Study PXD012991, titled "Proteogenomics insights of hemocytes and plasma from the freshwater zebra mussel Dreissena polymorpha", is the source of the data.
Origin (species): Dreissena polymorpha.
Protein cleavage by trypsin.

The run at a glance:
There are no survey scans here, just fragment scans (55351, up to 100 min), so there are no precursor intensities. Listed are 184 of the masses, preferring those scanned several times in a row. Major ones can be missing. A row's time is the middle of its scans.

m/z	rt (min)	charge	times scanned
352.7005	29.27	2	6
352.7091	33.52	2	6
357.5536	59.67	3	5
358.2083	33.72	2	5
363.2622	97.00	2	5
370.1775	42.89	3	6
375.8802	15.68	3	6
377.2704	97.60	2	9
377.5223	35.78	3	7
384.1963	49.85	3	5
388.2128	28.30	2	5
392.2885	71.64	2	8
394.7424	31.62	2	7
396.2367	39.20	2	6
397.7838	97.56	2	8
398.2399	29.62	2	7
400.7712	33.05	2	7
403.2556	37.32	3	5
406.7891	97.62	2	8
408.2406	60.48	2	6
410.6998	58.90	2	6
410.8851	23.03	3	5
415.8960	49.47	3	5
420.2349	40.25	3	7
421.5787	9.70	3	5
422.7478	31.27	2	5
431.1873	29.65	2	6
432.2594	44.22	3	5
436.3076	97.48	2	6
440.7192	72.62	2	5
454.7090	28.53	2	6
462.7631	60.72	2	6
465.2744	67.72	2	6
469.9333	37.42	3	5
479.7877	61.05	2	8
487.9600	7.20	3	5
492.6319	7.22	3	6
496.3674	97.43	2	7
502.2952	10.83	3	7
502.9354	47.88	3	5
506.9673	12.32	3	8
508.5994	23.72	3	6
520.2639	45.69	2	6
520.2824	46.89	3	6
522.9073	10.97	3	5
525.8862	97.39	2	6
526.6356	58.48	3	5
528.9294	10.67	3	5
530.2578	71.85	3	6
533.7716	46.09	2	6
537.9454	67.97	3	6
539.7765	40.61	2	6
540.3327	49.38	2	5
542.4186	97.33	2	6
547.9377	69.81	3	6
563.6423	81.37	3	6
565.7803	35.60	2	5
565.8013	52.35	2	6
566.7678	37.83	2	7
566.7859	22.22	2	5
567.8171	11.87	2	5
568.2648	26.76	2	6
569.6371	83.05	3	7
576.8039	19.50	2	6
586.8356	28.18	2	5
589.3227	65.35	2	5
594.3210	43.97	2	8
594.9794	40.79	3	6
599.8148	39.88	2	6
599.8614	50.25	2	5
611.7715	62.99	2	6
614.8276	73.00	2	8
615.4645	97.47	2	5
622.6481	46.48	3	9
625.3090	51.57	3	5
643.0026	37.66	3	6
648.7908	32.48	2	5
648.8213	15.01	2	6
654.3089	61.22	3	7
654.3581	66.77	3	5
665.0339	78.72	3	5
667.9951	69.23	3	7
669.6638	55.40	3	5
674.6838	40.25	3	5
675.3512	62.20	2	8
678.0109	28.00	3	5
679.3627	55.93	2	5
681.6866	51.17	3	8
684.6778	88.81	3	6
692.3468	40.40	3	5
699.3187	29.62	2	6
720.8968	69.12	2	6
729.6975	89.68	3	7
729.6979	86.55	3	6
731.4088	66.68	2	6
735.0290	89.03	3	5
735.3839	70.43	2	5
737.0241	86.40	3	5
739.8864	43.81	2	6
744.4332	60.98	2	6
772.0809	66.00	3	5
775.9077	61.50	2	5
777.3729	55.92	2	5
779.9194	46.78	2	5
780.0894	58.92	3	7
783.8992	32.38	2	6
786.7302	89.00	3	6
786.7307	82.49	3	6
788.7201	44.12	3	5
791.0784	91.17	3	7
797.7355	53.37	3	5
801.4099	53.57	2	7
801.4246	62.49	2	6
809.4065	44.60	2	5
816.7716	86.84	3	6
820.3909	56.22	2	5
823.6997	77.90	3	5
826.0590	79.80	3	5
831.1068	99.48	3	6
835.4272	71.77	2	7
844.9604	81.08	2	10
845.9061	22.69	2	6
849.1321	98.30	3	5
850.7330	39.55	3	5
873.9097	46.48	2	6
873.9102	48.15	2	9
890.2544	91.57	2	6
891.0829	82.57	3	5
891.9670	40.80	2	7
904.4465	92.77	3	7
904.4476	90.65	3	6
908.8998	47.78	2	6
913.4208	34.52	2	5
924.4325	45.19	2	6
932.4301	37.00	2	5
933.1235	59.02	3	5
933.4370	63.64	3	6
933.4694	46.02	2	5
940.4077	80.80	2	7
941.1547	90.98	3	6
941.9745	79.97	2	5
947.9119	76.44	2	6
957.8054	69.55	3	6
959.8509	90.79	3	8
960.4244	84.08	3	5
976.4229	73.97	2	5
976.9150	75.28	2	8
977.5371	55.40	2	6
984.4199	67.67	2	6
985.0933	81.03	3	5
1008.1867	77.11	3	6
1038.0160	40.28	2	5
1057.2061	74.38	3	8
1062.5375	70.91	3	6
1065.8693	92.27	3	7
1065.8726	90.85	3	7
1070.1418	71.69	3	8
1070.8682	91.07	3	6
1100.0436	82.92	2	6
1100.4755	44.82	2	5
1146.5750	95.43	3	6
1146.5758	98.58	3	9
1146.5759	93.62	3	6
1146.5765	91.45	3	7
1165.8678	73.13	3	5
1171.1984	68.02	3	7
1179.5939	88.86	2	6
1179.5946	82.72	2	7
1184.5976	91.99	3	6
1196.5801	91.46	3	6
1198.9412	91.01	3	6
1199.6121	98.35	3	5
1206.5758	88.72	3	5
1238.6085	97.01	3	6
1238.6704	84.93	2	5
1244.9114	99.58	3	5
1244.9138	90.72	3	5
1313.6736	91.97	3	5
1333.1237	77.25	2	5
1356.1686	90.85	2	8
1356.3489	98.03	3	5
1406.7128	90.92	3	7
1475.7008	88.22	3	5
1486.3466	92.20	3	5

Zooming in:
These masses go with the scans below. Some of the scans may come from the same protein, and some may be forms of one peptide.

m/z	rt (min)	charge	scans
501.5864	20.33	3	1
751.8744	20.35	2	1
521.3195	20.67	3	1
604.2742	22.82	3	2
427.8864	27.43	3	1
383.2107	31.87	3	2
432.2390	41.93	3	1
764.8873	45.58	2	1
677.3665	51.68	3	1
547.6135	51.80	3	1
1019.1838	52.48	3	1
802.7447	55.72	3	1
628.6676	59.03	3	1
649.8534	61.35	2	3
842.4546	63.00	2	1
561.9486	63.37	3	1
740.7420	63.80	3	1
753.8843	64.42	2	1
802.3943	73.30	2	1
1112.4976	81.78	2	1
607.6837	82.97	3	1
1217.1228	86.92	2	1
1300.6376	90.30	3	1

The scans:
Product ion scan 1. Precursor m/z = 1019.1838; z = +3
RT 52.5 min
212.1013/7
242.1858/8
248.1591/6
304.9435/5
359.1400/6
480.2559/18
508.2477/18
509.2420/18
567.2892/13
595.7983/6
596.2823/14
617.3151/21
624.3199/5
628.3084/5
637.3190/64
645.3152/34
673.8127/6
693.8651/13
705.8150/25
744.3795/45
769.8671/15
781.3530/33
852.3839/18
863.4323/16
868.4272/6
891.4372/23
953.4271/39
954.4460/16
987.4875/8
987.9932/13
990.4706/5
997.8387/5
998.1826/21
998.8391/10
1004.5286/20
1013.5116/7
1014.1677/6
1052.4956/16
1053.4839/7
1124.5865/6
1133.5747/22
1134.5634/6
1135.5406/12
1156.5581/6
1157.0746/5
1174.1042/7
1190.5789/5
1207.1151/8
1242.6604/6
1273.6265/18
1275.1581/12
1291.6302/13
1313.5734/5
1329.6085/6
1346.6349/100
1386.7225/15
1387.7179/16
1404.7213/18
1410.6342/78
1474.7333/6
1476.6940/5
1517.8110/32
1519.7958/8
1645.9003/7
Fragment annotation: 212.1013 PN internal | 242.1858 LK internal | 480.2559 a5 | 508.2477 b5 | 567.2892 b10^2 | 595.7983 b11^2 | 617.3151 a6 | 637.3190 b12-H2O^2 | 645.3152 b6 | 693.8651 b13-H2O^2 | 705.8150 y13^2 | 744.3795 b7 | 769.8671 y14^2 | 852.3839 y8 | 891.4372 b8 | 953.4271 y9 | 1004.5286 b9 | 1013.5116 precursor-NH3^3 | 1052.4956 y10 | 1133.5747 b10 | 1135.5406 y11-CH4SO | 1190.5789 b11 | 1273.6265 b12-H2O | 1291.6302 b12 | 1313.5734 y12 | 1346.6349 y13-CH4SO | 1386.7225 b13-H2O | 1387.7179 b13-H2O iso1 | 1404.7213 b13 | 1410.6342 y13 | 1474.7333 y14-CH4SO | 1517.8110 b14 | 1645.9003 b15
Best candidate: ALADHHVFLEGTLLKPNM(ox)VTSGQSCSRK
How sure: near certain
Source protein: Fructose-bisphosphate aldolase (DPMN_014595, A0A9D4N9G8)

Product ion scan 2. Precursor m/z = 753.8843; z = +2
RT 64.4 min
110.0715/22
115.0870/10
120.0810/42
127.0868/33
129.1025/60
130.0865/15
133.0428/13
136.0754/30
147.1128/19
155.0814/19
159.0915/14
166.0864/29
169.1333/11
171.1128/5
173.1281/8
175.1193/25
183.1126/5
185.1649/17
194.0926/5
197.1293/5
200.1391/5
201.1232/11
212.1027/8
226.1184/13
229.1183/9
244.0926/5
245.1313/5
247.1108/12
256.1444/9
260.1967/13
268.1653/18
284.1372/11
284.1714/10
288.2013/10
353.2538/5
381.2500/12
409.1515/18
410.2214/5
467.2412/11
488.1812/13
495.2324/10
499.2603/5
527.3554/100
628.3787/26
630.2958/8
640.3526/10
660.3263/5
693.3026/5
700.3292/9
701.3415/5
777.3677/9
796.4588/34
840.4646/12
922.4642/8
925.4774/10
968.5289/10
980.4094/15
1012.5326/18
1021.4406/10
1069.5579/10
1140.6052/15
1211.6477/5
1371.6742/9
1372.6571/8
Fragment annotation: 127.0868 a2 | 129.1025 y1-H2O | 130.0865 y1-NH3 | 147.1128 y1 | 155.0814 b2 | 159.0915 Imm-W | 194.0926 b3-H2O | 212.1027 b3 | 260.1967 y2 | 268.1653 PGL internal | 381.2500 PGLL internal | 467.2412 a5 | 495.2324 b5 | 527.3554 y5 | 693.3026 b7-H2O | 796.4588 y8 | 980.4094 b10 | 1012.5326 y10
Best candidate: GPGPWSEPGDPGLLK
How sure: near certain
Source protein: Uncharacterized protein (DPMN_084432, A0A9D3YB05)
Probable second peptide in the scan: VM(ox)SAQNELC(cam)AATQSLSQHLR, 3+, precursor 754.03. Ions: 175.1193 y1 | 247.1108 b2 | 288.2013 y2 | 640.3526 y5 | 840.4646 y7 | 968.5289 y8 | 1140.6052 y10 | 1211.6477 y11 | 1371.6742 y12

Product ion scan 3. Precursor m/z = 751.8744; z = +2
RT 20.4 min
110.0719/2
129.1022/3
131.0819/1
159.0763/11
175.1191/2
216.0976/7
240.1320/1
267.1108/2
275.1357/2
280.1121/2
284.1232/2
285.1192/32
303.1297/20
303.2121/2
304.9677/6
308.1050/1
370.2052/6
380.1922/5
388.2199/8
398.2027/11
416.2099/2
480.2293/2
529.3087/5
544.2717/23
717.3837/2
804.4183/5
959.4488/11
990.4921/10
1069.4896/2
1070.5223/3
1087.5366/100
Fragment annotation: 129.1022 y1-H2O | 131.0819 a2 | 159.0763 b2 | 216.0976 b3 | 275.1357 a4 | 284.1232 PGE internal | 285.1192 b4-H2O | 303.1297 b4 | 303.2121 y2 | 388.2199 a5 | 398.2027 b5-H2O | 416.2099 b5 | 529.3087 y4 | 544.2717 y10^2 | 717.3837 y6 | 804.4183 y7 | 990.4921 y9 | 1087.5366 y10
Best candidate: SAGSIPGESSTPERK
How sure: near certain
Source protein: RHD domain-containing protein (DPMN_096311, A0A9D4L9H9)

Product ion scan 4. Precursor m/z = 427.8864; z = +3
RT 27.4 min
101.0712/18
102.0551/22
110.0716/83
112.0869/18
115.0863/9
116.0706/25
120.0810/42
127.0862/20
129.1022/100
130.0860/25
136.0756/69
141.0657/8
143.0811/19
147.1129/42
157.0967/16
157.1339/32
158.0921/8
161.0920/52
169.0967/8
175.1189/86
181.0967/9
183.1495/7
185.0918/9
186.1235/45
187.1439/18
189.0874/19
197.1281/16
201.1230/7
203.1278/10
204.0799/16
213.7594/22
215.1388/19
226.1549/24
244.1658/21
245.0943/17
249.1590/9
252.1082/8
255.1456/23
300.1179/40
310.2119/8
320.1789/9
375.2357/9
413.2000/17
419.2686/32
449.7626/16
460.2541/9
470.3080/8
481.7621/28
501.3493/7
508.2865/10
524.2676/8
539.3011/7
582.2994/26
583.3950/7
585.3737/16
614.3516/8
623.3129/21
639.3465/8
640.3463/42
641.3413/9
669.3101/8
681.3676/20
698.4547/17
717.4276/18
Fragment annotation: 110.0716 Imm-H | 129.1022 y1-H2O | 130.0860 y1-NH3 | 147.1129 y1 | 161.0920 a2 | 189.0874 b2 | 226.1549 y2-H2O | 244.1658 y2 | 300.1179 PSD internal | 413.2000 PSDI internal | 582.2994 y5 | 681.3676 y6
Best candidate: TSPSDIVSNHPK
How sure: very likely
Source protein: Uncharacterized protein (DPMN_149128, A0A9D4J4F7)

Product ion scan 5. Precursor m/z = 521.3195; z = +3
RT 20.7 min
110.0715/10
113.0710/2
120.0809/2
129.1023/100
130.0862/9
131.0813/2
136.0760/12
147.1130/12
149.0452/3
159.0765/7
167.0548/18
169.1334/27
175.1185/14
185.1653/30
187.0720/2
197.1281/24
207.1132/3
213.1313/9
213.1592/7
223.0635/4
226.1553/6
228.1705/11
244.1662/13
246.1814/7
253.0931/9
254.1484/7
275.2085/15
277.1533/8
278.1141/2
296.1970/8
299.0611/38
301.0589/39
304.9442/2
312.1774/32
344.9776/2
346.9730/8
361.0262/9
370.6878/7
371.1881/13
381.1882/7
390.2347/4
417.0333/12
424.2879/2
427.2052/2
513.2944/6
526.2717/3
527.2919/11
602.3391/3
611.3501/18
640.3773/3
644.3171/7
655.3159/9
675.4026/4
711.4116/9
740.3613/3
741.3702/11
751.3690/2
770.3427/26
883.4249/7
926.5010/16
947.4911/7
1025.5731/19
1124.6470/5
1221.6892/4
Fragment annotation: 110.0715 Imm-H | 129.1023 y1-H2O | 130.0862 y1-NH3 | 147.1130 y1 | 185.1653 a2 | 213.1592 b2 | 275.2085 y2 | 296.1970 PVV internal | 312.1774 y5-NH3^2 | 381.1882 HDK internal | 390.2347 y3 | 513.2944 y9^2 | 527.2919 y4 | 602.3391 y11-H2O^2 | 611.3501 y11^2 | 640.3773 y5 | 675.4026 y12^2 | 711.4116 y6 | 926.5010 y8 | 1025.5731 y9 | 1124.6470 y10 | 1221.6892 y11
Best candidate: IVKPVVSQAIHDKK
How sure: near certain
Source protein: RHD domain-containing protein (DPMN_096311, A0A9D4L9H9)

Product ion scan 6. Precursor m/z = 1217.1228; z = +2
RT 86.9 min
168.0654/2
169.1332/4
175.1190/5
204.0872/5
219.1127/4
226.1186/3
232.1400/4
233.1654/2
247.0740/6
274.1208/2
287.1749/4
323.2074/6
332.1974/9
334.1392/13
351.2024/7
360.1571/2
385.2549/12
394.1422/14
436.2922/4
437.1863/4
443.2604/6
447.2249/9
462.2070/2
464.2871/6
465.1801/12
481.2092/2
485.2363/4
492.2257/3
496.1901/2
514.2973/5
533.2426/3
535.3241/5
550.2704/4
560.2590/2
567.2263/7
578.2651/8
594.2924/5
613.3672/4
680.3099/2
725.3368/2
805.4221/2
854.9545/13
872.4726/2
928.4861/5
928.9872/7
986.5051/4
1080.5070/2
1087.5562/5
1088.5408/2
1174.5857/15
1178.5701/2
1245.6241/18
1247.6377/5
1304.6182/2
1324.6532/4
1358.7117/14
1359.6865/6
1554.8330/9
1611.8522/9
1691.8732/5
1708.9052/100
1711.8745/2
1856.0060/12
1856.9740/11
Fragment annotation: 175.1190 y1 | 219.1127 FA internal | 247.0740 b2 | 332.1974 FAL internal | 334.1392 DFA internal | 351.2024 PGPV internal | 385.2549 y3 | 394.1422 b3 | 437.1863 a4 | 447.2249 DFAL internal | 464.2871 PGPVL internal | 465.1801 b4 | 514.2973 y4 | 535.3241 PGPVLA internal | 550.2704 a5 | 560.2590 b5-H2O | 578.2651 b5 | 613.3672 y5 | 725.3368 b6 | 854.9545 y16^2 | 872.4726 y7 | 928.4861 y17^2 | 928.9872 y17^2 iso1 | 986.5051 y8 | 1087.5562 y9 | 1174.5857 y10 | 1245.6241 y11 | 1358.7117 y12 | 1554.8330 y14 | 1611.8522 y15 | 1691.8732 y16-NH3 | 1708.9052 y16
Best candidate: MDFALFPGPVLASTNC(cam)VVEPLR
How sure: near certain
Source protein: Hydroxylamine reductase (DPMN_015673, A0A9D4S3U6)

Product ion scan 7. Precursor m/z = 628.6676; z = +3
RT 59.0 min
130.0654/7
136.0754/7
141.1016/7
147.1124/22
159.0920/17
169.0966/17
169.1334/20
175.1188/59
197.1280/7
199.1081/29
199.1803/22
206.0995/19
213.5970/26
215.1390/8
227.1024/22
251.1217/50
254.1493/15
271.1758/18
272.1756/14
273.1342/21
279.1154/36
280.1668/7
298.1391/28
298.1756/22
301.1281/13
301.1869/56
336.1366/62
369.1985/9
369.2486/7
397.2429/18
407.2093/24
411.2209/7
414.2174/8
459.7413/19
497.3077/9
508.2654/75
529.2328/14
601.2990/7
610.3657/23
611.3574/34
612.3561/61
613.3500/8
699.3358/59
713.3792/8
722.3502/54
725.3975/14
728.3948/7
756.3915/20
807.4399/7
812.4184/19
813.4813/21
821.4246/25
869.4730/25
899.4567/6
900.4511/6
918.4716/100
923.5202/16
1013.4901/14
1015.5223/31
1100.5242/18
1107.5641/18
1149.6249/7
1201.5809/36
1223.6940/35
Fragment annotation: 147.1124 y1 | 251.1217 a2 | 254.1493 GVP internal | 279.1154 b2 | 298.1391 EPA internal | 301.1869 y3 | 336.1366 b3 | 411.2209 PAEI internal | 497.3077 y5 | 612.3561 y12^2 | 725.3975 y14^2 | 813.4813 y8 | 1223.6940 y12
Best candidate: MFGVPEPAEISTKPVPGK
How sure: very likely
Source protein: Hydroxylamine reductase (DPMN_015673, A0A9D4S3U6)
Probable second peptide in the scan: GVGGKEVELPPVSSEIMR, 3+, precursor 628.67. Ions: 175.1188 y1 | 722.3502 y6 | 756.3915 b8 | 869.4730 b9 | 918.4716 y8 | 1015.5223 y9

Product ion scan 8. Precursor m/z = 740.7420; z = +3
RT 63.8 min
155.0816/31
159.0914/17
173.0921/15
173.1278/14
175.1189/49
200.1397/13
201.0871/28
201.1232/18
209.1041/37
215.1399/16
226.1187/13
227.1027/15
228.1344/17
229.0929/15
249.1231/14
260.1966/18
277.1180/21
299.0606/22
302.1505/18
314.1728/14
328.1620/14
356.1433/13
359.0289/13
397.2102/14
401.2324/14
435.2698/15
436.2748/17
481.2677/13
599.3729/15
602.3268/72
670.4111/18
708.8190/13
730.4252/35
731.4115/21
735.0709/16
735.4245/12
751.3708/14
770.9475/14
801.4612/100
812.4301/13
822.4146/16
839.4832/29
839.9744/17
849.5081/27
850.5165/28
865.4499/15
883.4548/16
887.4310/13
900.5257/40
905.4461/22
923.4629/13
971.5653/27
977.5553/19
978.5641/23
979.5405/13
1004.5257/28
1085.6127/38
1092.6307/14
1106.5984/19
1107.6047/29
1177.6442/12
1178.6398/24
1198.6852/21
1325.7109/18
Fragment annotation: 173.0921 a2 | 173.1278 TV-CO internal | 175.1189 y1 | 200.1397 AK internal | 201.0871 b2 | 201.1232 TV internal | 209.1041 HA internal | 215.1399 IT internal | 228.1344 LN internal | 314.1728 b3 | 397.2102 b4-H2O | 401.2324 y7^2 | 602.3268 y5 | 730.4252 y6 | 735.0709 precursor-NH3^3 | 735.4245 y14^2 | 751.3708 b7 | 770.9475 y15^2 | 801.4612 y7 | 822.4146 b8 | 839.4832 y16^2 | 900.5257 y8 | 905.4461 b9-H2O | 923.4629 b9 | 971.5653 y9 | 1004.5257 b10-H2O | 1085.6127 y10 | 1198.6852 y11
Best candidate: EAITQHAATVLNAVAKGELQR
How sure: near certain
Source protein: Hydroxylamine reductase (DPMN_015673, A0A9D4S3U6)

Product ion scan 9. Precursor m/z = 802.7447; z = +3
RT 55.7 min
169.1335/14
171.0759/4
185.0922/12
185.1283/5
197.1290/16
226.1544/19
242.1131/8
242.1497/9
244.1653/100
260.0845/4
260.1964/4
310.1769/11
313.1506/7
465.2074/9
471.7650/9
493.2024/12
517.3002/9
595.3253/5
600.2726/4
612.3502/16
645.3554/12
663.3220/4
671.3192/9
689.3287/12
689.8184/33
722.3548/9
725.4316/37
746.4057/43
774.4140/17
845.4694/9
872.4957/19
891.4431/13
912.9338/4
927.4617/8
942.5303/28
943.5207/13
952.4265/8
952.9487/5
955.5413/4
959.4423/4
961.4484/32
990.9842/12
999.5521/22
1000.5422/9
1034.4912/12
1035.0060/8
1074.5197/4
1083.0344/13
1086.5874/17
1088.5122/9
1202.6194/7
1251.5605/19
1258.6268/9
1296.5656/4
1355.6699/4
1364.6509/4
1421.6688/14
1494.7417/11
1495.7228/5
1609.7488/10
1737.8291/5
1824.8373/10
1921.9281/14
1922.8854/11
Fragment annotation: 242.1131 SGP internal | 260.1964 y2 | 471.7650 y8^2 | 517.3002 y4 | 595.3253 b6-NH3 | 612.3502 b6 | 645.3554 y5 | 725.4316 b7 | 746.4057 y6 | 845.4694 y7 | 872.4957 b8 | 942.5303 y8 | 955.5413 b9-H2O | 999.5521 y9 | 1086.5874 y10 | 1258.6268 y12
Best candidate: KANNLAIFTSSGDSGPVTQEQLK via the M+1 peak
How sure: very likely
Source protein: RHD domain-containing protein (DPMN_096311, A0A9D4L9H9)

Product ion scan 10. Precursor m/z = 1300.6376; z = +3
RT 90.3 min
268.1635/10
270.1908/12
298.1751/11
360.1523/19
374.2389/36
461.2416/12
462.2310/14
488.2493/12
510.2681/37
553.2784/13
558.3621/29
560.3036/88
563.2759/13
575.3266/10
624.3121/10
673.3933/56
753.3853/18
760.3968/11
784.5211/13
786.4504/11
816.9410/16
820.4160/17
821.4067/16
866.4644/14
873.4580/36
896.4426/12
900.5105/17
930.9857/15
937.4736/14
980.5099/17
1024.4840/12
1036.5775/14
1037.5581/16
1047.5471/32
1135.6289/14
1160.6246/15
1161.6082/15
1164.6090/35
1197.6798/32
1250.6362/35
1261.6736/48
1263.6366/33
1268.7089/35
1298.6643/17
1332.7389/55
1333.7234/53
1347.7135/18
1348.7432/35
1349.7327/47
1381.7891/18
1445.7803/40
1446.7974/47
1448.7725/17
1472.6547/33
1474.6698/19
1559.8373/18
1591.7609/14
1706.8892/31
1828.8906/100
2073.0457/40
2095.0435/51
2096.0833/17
Fragment annotation: -
Best candidate: no confident match

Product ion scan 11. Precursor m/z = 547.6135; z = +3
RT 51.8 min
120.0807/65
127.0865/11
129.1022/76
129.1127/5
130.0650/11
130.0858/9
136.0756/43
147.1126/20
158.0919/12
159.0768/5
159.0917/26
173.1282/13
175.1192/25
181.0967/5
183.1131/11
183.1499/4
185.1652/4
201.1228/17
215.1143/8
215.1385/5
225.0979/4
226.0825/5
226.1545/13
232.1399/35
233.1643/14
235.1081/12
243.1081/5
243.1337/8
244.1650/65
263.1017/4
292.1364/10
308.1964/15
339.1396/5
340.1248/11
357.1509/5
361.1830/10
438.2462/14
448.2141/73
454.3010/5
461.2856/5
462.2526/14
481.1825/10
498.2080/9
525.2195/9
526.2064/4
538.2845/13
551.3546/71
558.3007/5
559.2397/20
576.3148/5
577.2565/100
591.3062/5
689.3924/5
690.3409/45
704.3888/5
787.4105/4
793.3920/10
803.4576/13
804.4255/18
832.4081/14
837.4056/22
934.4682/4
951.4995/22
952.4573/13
Fragment annotation: 120.0807 Imm-F | 129.1127 Imm-R | 158.0919 y1-NH3 | 175.1192 y1 | 181.0967 y3^2 | 215.1143 y2-NH3 | 215.1385 LE-CO internal | 232.1399 y2 | 235.1081 DF-CO internal | 243.1337 LE internal | 263.1017 DF internal | 361.1830 y3 | 448.2141 y4 | 461.2856 b4 | 558.3007 b5-H2O | 559.2397 y5-H2O | 576.3148 b5 | 577.2565 y5 | 689.3924 b6 | 690.3409 y6 | 804.4255 b7 | 837.4056 y7 | 934.4682 b8-NH3 | 951.4995 b8
Best candidate: KGFKDIDFLESEGR
How sure: near certain
Source protein: Hydroxylamine reductase (DPMN_015673, A0A9D4S3U6)

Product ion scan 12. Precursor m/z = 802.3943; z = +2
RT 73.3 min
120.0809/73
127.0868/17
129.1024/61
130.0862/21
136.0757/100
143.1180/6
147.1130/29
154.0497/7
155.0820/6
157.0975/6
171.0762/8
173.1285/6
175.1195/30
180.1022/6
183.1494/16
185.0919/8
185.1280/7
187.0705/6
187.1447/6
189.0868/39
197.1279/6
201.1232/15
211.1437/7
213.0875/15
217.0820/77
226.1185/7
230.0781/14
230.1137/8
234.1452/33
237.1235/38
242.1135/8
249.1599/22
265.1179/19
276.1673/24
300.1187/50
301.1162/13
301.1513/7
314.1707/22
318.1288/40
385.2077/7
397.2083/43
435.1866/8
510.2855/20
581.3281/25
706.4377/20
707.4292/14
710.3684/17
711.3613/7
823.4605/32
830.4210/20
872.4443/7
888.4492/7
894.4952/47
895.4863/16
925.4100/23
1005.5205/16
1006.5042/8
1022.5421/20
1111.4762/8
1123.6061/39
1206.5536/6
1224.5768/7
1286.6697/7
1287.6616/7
Fragment annotation: 129.1024 y1-H2O | 130.0862 y1-NH3 | 136.0757 Imm-Y | 147.1130 y1 | 185.1280 AL internal | 189.0868 a2 | 217.0820 b2 | 230.1137 TQ internal | 234.1452 y2 | 237.1235 TY-CO internal | 265.1179 TY internal | 300.1187 b3-H2O | 301.1513 TQA internal | 314.1707 ALE internal | 318.1288 b3 | 385.2077 ALEA internal | 397.2083 y3 | 510.2855 y4 | 581.3281 y5 | 710.3684 y6 | 823.4605 y7 | 894.4952 y8 | 1005.5205 y9-NH3 | 1022.5421 y9 | 1123.6061 y10 | 1286.6697 y11
Best candidate: SETYTQALEALYSK
How sure: near certain
Source protein: Uncharacterized protein (DPMN_149128, A0A9D4J4F7)

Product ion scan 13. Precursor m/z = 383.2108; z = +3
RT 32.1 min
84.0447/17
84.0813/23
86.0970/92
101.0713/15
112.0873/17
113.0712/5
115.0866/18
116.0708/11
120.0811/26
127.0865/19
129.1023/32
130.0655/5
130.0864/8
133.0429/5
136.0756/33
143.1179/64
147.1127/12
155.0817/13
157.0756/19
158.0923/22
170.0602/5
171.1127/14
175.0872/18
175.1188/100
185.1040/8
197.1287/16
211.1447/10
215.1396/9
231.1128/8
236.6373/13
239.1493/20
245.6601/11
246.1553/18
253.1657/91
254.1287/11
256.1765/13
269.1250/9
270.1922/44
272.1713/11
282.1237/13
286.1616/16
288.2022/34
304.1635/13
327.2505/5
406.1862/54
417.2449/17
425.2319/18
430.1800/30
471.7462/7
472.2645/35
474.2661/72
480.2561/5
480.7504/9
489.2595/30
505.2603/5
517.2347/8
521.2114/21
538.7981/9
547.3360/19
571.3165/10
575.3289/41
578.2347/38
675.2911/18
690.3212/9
Fragment annotation: 84.0447 Imm-E-H2O | 86.0970 Imm-L/I | 101.0713 Imm-Q | 112.0873 Imm-R-NH3 | 120.0811 Imm-F | 143.1179 a2 | 158.0923 y1-NH3 | 171.1127 b2 | 175.1188 y1 | 270.1922 y2-H2O | 288.2022 y2 | 417.2449 y3 | 425.2319 y6^2 | 480.2561 y7-H2O^2 | 480.7504 y7-NH3^2 | 489.2595 y7^2 | 538.7981 y8^2
Best candidate: AVQFREEIR
How sure: very likely
Source protein: Hydroxylamine reductase (DPMN_015673, A0A9D4S3U6)

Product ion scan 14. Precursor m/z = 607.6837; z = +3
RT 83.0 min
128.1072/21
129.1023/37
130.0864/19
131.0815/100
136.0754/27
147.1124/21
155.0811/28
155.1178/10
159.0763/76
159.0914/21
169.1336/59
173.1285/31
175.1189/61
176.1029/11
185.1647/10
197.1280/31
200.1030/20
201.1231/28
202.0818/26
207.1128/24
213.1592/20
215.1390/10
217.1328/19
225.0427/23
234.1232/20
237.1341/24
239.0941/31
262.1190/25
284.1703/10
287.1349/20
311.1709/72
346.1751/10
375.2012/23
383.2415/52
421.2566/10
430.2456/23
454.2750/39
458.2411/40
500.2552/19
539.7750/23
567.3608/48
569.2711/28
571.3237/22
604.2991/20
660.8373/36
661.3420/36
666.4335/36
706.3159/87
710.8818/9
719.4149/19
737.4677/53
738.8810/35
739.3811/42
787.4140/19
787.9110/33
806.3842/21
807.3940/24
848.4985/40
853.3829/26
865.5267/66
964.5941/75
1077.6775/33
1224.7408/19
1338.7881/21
Fragment annotation: 129.1023 y1-H2O | 130.0864 y1-NH3 | 131.0815 a2 | 147.1124 y1 | 159.0763 b2 | 287.1349 b3 | 311.1709 PVN internal | 375.2012 NFL internal | 383.2415 y3 | 421.2566 VLAH internal | 454.2750 y4 | 458.2411 PVNF internal | 567.3608 y5 | 571.3237 PVNFL internal | 666.4335 y6 | 737.4677 y7 | 848.4985 y8-NH3 | 865.5267 y8 | 964.5941 y9 | 1077.6775 y10 | 1224.7408 y11 | 1338.7881 y12
Best candidate: SAQPVNFLVQAVLAHVK
How sure: near certain
Source protein: Uncharacterized protein (DPMN_149128, A0A9D4J4F7)

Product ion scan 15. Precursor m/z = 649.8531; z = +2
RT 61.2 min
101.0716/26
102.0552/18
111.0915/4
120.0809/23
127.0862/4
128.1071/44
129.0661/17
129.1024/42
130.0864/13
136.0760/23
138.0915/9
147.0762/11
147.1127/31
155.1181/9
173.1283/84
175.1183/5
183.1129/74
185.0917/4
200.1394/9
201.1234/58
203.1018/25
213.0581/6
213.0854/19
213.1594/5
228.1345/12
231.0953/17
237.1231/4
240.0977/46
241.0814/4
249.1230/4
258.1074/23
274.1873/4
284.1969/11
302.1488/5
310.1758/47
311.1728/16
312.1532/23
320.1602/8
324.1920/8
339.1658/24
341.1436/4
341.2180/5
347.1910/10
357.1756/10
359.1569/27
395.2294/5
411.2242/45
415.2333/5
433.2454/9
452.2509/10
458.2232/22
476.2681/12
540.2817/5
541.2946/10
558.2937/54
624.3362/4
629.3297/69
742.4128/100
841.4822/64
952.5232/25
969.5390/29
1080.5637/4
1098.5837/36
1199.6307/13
Fragment annotation: 101.0716 Imm-Q | 102.0552 Imm-E | 120.0809 Imm-F | 129.1024 y1-H2O | 130.0864 y1-NH3 | 136.0760 Imm-Y | 147.1127 y1 | 173.1283 a2 | 183.1129 b2-H2O | 200.1394 QV-CO internal | 201.1234 b2 | 203.1018 TE-CO internal | 213.0854 TE-H2O internal | 213.1594 VL internal | 228.1345 QV internal | 231.0953 TE internal | 240.0977 EQ-H2O internal | 249.1230 FT internal | 258.1074 EQ internal | 284.1969 VLA internal | 302.1488 AFT-H2O internal | 310.1758 y2 | 312.1532 b3-H2O | 320.1602 AFT internal | 339.1658 EQV-H2O internal | 341.1436 TEQ-H2O internal | 341.2180 QVL internal | 357.1756 EQV internal | 359.1569 TEQ internal | 411.2242 y3 | 433.2454 LAFT internal | 458.2232 b4 | 476.2681 y8-H2O^2 | 540.2817 y4-H2O | 558.2937 y4 | 629.3297 y5 | 742.4128 y6 | 841.4822 y7 | 969.5390 y8 | 1080.5637 y9-H2O | 1098.5837 y9 | 1199.6307 y10
Best candidate: VTEQVLAFTYK
How sure: near certain
Source protein: Fructose-bisphosphate aldolase (DPMN_014595, A0A9D4N9G8)

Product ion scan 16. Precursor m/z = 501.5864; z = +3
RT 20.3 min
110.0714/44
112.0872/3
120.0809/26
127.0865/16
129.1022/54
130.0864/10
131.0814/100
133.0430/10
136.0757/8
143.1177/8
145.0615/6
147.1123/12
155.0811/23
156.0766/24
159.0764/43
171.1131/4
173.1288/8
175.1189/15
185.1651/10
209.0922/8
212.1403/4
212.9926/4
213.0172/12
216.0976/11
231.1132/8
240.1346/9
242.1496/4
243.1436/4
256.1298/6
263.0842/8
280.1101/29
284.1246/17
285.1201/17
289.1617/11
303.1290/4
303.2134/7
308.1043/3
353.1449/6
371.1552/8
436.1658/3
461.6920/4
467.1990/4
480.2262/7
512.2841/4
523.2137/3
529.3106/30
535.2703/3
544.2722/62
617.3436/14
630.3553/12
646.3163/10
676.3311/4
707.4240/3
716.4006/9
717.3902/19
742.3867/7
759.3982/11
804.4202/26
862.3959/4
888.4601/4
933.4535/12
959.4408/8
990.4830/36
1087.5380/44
Same neutral mass as scan 3, in a different charge state and at about the same time. Shared peaks include that scan's b4, y2, y4, y6, y7, y9, y10 and y10^2.
Fragment annotation: 112.0872 Imm-R-NH3 | 127.0865 PG-CO internal | 129.1022 y1-H2O | 130.0864 y1-NH3 | 131.0814 a2 | 145.0615 GS internal | 147.1123 y1 | 155.0811 PG internal | 159.0764 b2 | 216.0976 b3 | 284.1246 PGE internal | 285.1201 b4-H2O | 303.1290 b4 | 303.2134 y2 | 371.1552 PGES internal | 512.2841 y4-NH3 | 529.3106 y4 | 535.2703 y10-H2O^2 | 544.2722 y10^2 | 630.3553 y5 | 717.3902 y6 | 804.4202 y7 | 933.4535 y8 | 990.4830 y9 | 1087.5380 y10
Best candidate: SAGSIPGESSTPERK
How sure: near certain
Source protein: RHD domain-containing protein (DPMN_096311, A0A9D4L9H9)

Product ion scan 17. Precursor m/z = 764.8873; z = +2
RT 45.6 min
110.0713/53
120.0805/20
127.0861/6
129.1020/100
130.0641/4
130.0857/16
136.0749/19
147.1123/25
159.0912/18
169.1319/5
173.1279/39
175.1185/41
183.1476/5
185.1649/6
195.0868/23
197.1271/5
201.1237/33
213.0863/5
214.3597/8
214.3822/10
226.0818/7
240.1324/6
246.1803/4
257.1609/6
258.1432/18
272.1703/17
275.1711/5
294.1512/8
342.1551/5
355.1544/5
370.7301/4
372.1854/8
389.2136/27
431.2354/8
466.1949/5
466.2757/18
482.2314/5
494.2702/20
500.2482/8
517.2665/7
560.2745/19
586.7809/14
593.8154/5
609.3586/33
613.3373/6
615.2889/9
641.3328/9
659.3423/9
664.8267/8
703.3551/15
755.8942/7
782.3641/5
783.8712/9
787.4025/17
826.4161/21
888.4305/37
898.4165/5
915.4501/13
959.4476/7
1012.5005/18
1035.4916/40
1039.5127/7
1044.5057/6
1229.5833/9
Fragment annotation: 110.0713 Imm-H | 120.0805 Imm-F | 129.1020 y1-H2O | 130.0857 y1-NH3 | 147.1123 y1 | 159.0912 Imm-W | 173.1279 a2 | 195.0868 GH internal | 201.1237 b2 | 257.1609 y2-H2O | 258.1432 y2-NH3 | 275.1711 y2 | 342.1551 GHF internal | 372.1854 y3-NH3 | 389.2136 y3 | 466.2757 a5 | 494.2702 b5 | 500.2482 y4-NH3 | 517.2665 y4 | 586.7809 y10^2 | 615.2889 y11^2 | 641.3328 b6 | 664.8267 y12^2 | 703.3551 y5 | 826.4161 b9 | 888.4305 y8 | 1012.5005 b10 | 1035.4916 y9 | 1229.5833 y11
Best candidate: SLVGHFGGAWQNQK
How sure: near certain
Source protein: Hydroxylamine reductase (DPMN_015673, A0A9D4S3U6)

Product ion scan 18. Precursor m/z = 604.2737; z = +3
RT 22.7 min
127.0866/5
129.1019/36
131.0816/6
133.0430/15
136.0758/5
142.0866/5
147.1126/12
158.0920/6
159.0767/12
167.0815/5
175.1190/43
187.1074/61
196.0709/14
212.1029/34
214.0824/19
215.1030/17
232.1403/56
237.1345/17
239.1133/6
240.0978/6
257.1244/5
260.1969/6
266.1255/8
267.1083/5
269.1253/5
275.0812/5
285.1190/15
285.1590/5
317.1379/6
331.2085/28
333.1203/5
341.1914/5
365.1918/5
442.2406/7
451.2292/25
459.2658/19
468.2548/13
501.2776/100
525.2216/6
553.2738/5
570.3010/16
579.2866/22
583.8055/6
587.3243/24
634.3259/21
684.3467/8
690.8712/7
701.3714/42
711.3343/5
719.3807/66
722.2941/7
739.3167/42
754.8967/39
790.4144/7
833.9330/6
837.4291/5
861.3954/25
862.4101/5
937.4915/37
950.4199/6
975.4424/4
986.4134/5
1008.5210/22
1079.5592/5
Fragment annotation: 133.0430 Imm-C(cam) | 158.0920 y1-NH3 | 175.1190 y1 | 187.1074 a2 | 212.1029 PN internal | 215.1030 b2 | 232.1403 y2 | 237.1345 VH internal | 257.1244 QQ internal | 266.1255 HQ internal | 275.0812 NC(cam) internal | 331.2085 y3 | 365.1918 VHQ internal | 442.2406 y4-NH3 | 451.2292 b4 | 459.2658 y4 | 525.2216 VHQC(cam) internal | 570.3010 y5-NH3 | 579.2866 b5 | 587.3243 y5 | 684.3467 y6-NH3 | 701.3714 y6 | 722.2941 b6-NH3 | 739.3167 b6 | 861.3954 y7 | 950.4199 b8 | 975.4424 y8
Best candidate: DVVHQC(cam)PNC(cam)NQQVGR
How sure: near certain
Source protein: LITAF domain-containing protein (DPMN_030020, A0A9D4RHN4)

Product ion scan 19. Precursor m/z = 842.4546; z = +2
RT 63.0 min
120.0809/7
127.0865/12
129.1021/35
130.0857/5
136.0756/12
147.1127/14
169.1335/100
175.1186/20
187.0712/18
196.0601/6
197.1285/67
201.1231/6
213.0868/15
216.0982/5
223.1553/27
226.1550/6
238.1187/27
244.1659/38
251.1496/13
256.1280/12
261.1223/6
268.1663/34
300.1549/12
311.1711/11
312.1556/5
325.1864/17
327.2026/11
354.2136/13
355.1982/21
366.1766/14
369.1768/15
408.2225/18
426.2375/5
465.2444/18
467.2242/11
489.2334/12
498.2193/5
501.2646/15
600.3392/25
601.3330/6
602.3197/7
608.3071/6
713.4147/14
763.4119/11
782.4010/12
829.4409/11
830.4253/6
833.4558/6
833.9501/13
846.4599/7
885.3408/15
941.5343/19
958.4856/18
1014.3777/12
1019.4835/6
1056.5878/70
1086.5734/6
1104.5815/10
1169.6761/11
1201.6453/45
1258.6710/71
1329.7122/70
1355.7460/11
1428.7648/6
Fragment annotation: 129.1021 y1-H2O | 130.0857 y1-NH3 | 136.0756 Imm-Y | 147.1127 y1 | 169.1335 PV-CO internal | 197.1285 PV internal | 226.1550 y2-H2O | 238.1187 b3-H2O | 244.1659 y2 | 256.1280 b3 | 261.1223 PY internal | 268.1663 PVA internal | 325.1864 PVAG internal | 327.2026 a4 | 354.2136 y3-H2O | 355.1982 b4 | 408.2225 b5-H2O | 426.2375 b5 | 465.2444 b6-H2O | 489.2334 PYVE internal | 501.2646 y4 | 600.3392 y5 | 601.3330 y10^2 | 602.3197 PYVEI internal | 713.4147 y6 | 763.4119 y14^2 | 833.4558 precursor-H2O^2 | 833.9501 precursor-NH3^2 | 941.5343 y8 | 1086.5734 y9-H2O | 1104.5815 y9 | 1201.6453 y10 | 1258.6710 y11 | 1329.7122 y12 | 1428.7648 y13
Best candidate: GTPVAGPYVEIVEQPK
How sure: near certain
Source protein: RHD domain-containing protein (DPMN_096311, A0A9D4L9H9)

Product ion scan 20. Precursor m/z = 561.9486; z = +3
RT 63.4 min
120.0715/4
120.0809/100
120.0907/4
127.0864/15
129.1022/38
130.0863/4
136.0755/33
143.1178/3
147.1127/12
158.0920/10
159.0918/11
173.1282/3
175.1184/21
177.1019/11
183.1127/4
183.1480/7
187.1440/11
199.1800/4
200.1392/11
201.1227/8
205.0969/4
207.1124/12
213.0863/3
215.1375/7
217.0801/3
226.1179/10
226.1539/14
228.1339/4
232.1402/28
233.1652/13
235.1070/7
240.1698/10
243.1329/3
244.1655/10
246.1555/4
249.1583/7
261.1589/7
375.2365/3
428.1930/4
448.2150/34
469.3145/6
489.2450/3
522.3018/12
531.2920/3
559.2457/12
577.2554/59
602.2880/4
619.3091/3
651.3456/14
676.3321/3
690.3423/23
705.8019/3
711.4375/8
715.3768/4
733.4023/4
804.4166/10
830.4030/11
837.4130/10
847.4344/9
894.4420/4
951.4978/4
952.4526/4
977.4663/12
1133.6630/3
Relative to scan 11, the neutral mass is about 43.01 Da heavier. Recurring here: that scan's y1, y2, y4, y5, y6 and y7. Shifted by that mass: scan 11's b5 to 619.3091, b7 to 847.4344.
Fragment annotation: 120.0809 Imm-F | 158.0920 y1-NH3 | 175.1184 y1 | 177.1019 GF-CO internal | 205.0969 GF internal | 215.1375 LE-CO internal | 217.0801 ES internal | 232.1402 y2 | 233.1652 FL-CO internal | 243.1329 LE internal | 261.1589 FL internal | 448.2150 y4 | 489.2450 b8-NH3^2 | 559.2457 y5-H2O | 577.2554 y5 | 602.2880 b5-NH3 | 619.3091 b5 | 676.3321 y11^2 | 690.3423 y6 | 715.3768 b6-NH3 | 830.4030 b7-NH3 | 837.4130 y7 | 847.4344 b7 | 952.4526 y8 | 977.4663 b8-NH3
Best candidate: KGFK(carb)DIDFLESEGR
How sure: very likely
Source protein: Hydroxylamine reductase (DPMN_015673, A0A9D4S3U6)

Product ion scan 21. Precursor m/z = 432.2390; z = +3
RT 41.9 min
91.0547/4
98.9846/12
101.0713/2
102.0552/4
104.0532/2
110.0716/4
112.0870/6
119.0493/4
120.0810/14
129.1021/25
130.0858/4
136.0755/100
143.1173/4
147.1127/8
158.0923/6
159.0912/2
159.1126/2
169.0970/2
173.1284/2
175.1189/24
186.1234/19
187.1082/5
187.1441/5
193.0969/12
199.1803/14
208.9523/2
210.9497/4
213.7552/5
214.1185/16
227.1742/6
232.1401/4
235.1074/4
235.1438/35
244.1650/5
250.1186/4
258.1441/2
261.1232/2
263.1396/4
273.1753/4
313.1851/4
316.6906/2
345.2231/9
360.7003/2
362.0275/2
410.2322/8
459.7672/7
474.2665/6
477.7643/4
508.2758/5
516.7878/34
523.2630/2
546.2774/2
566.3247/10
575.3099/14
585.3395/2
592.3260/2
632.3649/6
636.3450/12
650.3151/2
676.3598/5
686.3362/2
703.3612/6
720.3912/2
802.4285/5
Fragment annotation: 101.0713 Imm-Q | 112.0870 Imm-R-NH3 | 120.0810 Imm-F | 136.0755 Imm-Y | 158.0923 y1-NH3 | 175.1189 y1 | 186.1234 VN-CO internal | 214.1185 VN internal | 235.1438 a2 | 263.1396 b2 | 313.1851 VNV internal | 360.7003 y6^2 | 410.2322 y7^2 | 459.7672 y8^2 | 508.2758 y9-NH3^2 | 516.7878 y9^2 | 566.3247 y10^2 | 592.3260 y5 | 703.3612 y6-NH3 | 720.3912 y6 | 802.4285 y7-NH3
Best candidate: YVNVVQGFGRR
How sure: near certain
Source protein: Ubiquitin-like domain-containing protein (DPMN_088939, A0A9D4KVG1)

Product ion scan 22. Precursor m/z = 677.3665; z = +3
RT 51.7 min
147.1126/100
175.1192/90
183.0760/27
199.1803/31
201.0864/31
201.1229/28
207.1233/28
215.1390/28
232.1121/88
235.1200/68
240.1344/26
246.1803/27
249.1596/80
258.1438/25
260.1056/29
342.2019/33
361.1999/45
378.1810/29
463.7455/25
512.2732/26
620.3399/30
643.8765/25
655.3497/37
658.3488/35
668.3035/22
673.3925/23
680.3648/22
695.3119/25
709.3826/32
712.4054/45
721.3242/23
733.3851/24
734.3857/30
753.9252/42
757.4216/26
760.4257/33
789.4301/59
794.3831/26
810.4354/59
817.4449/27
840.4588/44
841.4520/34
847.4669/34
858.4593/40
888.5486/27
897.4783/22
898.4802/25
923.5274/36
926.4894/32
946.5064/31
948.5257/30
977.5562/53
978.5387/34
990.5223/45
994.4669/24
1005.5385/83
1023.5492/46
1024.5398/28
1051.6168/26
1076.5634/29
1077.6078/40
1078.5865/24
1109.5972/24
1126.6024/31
Fragment annotation: 147.1126 y1 | 201.1229 y2-NH3 | 235.1200 b4-NH3^2 | 378.1810 y3 | 463.7455 y8^2 | 512.2732 y9^2 | 658.3488 b6 | 757.4216 b7 | 789.4301 y7 | 817.4449 b15-NH3^2 | 840.4588 b8-H2O | 841.4520 b8-NH3 | 858.4593 b8 | 926.4894 y8 | 1005.5385 b9 | 1023.5492 y9
Best candidate: IRDTATVTFPHLGIQC(cam)AK via the M+2 peak
How sure: very likely
Source protein: RHD domain-containing protein (DPMN_096311, A0A9D4L9H9)

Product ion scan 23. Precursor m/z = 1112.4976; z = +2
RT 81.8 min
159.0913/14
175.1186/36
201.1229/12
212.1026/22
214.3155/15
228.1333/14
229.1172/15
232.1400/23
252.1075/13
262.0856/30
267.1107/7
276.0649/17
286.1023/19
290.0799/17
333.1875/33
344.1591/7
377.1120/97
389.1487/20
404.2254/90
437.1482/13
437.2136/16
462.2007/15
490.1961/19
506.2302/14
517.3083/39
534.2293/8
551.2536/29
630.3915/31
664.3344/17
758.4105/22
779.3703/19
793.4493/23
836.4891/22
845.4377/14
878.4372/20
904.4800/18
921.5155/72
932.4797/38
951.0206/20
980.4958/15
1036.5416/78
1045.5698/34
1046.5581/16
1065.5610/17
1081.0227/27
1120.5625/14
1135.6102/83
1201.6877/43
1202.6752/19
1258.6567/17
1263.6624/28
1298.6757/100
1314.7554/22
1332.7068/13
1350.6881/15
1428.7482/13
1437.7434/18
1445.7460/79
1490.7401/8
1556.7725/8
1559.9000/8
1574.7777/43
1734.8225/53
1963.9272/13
Fragment annotation: 175.1186 y1 | 201.1229 DL-CO internal | 229.1172 DL internal | 232.1400 y2 | 262.0856 b2 | 276.0649 C(cam)D internal | 290.0799 C(cam)E internal | 333.1875 y3 | 377.1120 b3 | 389.1487 C(cam)DL internal | 404.2254 y4 | 437.1482 C(cam)EF internal | 462.2007 a4 | 490.1961 b4 | 517.3083 y5 | 630.3915 y6 | 793.4493 y7 | 904.4800 y8-NH3 | 921.5155 y8 | 1036.5416 y9 | 1135.6102 y10 | 1298.6757 y11 | 1445.7460 y12 | 1556.7725 y13-H2O | 1574.7777 y13 | 1734.8225 y14
Best candidate: TC(cam)DLC(cam)EFYVDQYLIATGR
How sure: very likely
Source protein: Uncharacterized protein (DPMN_149128, A0A9D4J4F7)

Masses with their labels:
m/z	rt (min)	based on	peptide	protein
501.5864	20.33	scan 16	SAGSIPGESSTPERK	RHD domain-containing protein (A0A9D4L9H9)
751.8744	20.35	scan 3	SAGSIPGESSTPERK	RHD domain-containing protein (A0A9D4L9H9)
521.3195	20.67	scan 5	IVKPVVSQAIHDKK	RHD domain-containing protein (A0A9D4L9H9)
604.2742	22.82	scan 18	DVVHQC(cam)PNC(cam)NQQVGR	LITAF domain-containing protein (A0A9D4RHN4)
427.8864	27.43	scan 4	TSPSDIVSNHPK	Uncharacterized protein (A0A9D4J4F7)
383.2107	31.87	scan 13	AVQFREEIR	Hydroxylamine reductase (A0A9D4S3U6)
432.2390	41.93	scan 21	YVNVVQGFGRR	Ubiquitin-like domain-containing protein (A0A9D4KVG1)
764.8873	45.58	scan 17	SLVGHFGGAWQNQK	Hydroxylamine reductase (A0A9D4S3U6)
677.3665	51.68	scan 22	IRDTATVTFPHLGIQC(cam)AK via the M+2 peak	RHD domain-containing protein (A0A9D4L9H9)
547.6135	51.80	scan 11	KGFKDIDFLESEGR	Hydroxylamine reductase (A0A9D4S3U6)
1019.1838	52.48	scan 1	ALADHHVFLEGTLLKPNM(ox)VTSGQSCSRK	Fructose-bisphosphate aldolase (A0A9D4N9G8)
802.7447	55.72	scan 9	KANNLAIFTSSGDSGPVTQEQLK via the M+1 peak	RHD domain-containing protein (A0A9D4L9H9)
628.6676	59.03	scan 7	MFGVPEPAEISTKPVPGK	Hydroxylamine reductase (A0A9D4S3U6)
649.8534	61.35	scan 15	VTEQVLAFTYK	Fructose-bisphosphate aldolase (A0A9D4N9G8)
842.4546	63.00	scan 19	GTPVAGPYVEIVEQPK	RHD domain-containing protein (A0A9D4L9H9)
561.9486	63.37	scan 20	KGFK(carb)DIDFLESEGR	Hydroxylamine reductase (A0A9D4S3U6)
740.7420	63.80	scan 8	EAITQHAATVLNAVAKGELQR	Hydroxylamine reductase (A0A9D4S3U6)
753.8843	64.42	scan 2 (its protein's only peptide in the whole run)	GPGPWSEPGDPGLLK	Uncharacterized protein (A0A9D3YB05) (rests on one peptide)
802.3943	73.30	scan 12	SETYTQALEALYSK	Uncharacterized protein (A0A9D4J4F7)
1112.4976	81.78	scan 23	TC(cam)DLC(cam)EFYVDQYLIATGR	Uncharacterized protein (A0A9D4J4F7)
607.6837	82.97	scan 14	SAQPVNFLVQAVLAHVK	Uncharacterized protein (A0A9D4J4F7)
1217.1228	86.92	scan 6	MDFALFPGPVLASTNC(cam)VVEPLR	Hydroxylamine reductase (A0A9D4S3U6)
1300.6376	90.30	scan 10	unlabelled	-

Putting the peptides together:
- Scans 1 and 15: 2 peptides of Fructose-bisphosphate aldolase (DPMN_014595, A0A9D4N9G8). These scans cover residues 205-243 of its 365 residues.
- Scans 3, 5, 9, 16, 19 and 22: 5 peptides of RHD domain-containing protein (DPMN_096311, A0A9D4L9H9). These scans cover residues 66-81, 95-109, 157-174, 227-240 and 361-383 of its 643 residues.
- Scans 4, 12, 14 and 23: 4 peptides of Uncharacterized protein (DPMN_149128, A0A9D4J4F7). These scans cover residues 185-198, 342-359, 381-392 and 572-588 of its 684 residues.
- Scans 6, 7, 8, 11, 13, 17 and 20: 6 peptides of Hydroxylamine reductase (DPMN_015673, A0A9D4S3U6). These scans cover residues 159-167, 196-209, 305-322, 368-403 and 464-484 of its 642 residues.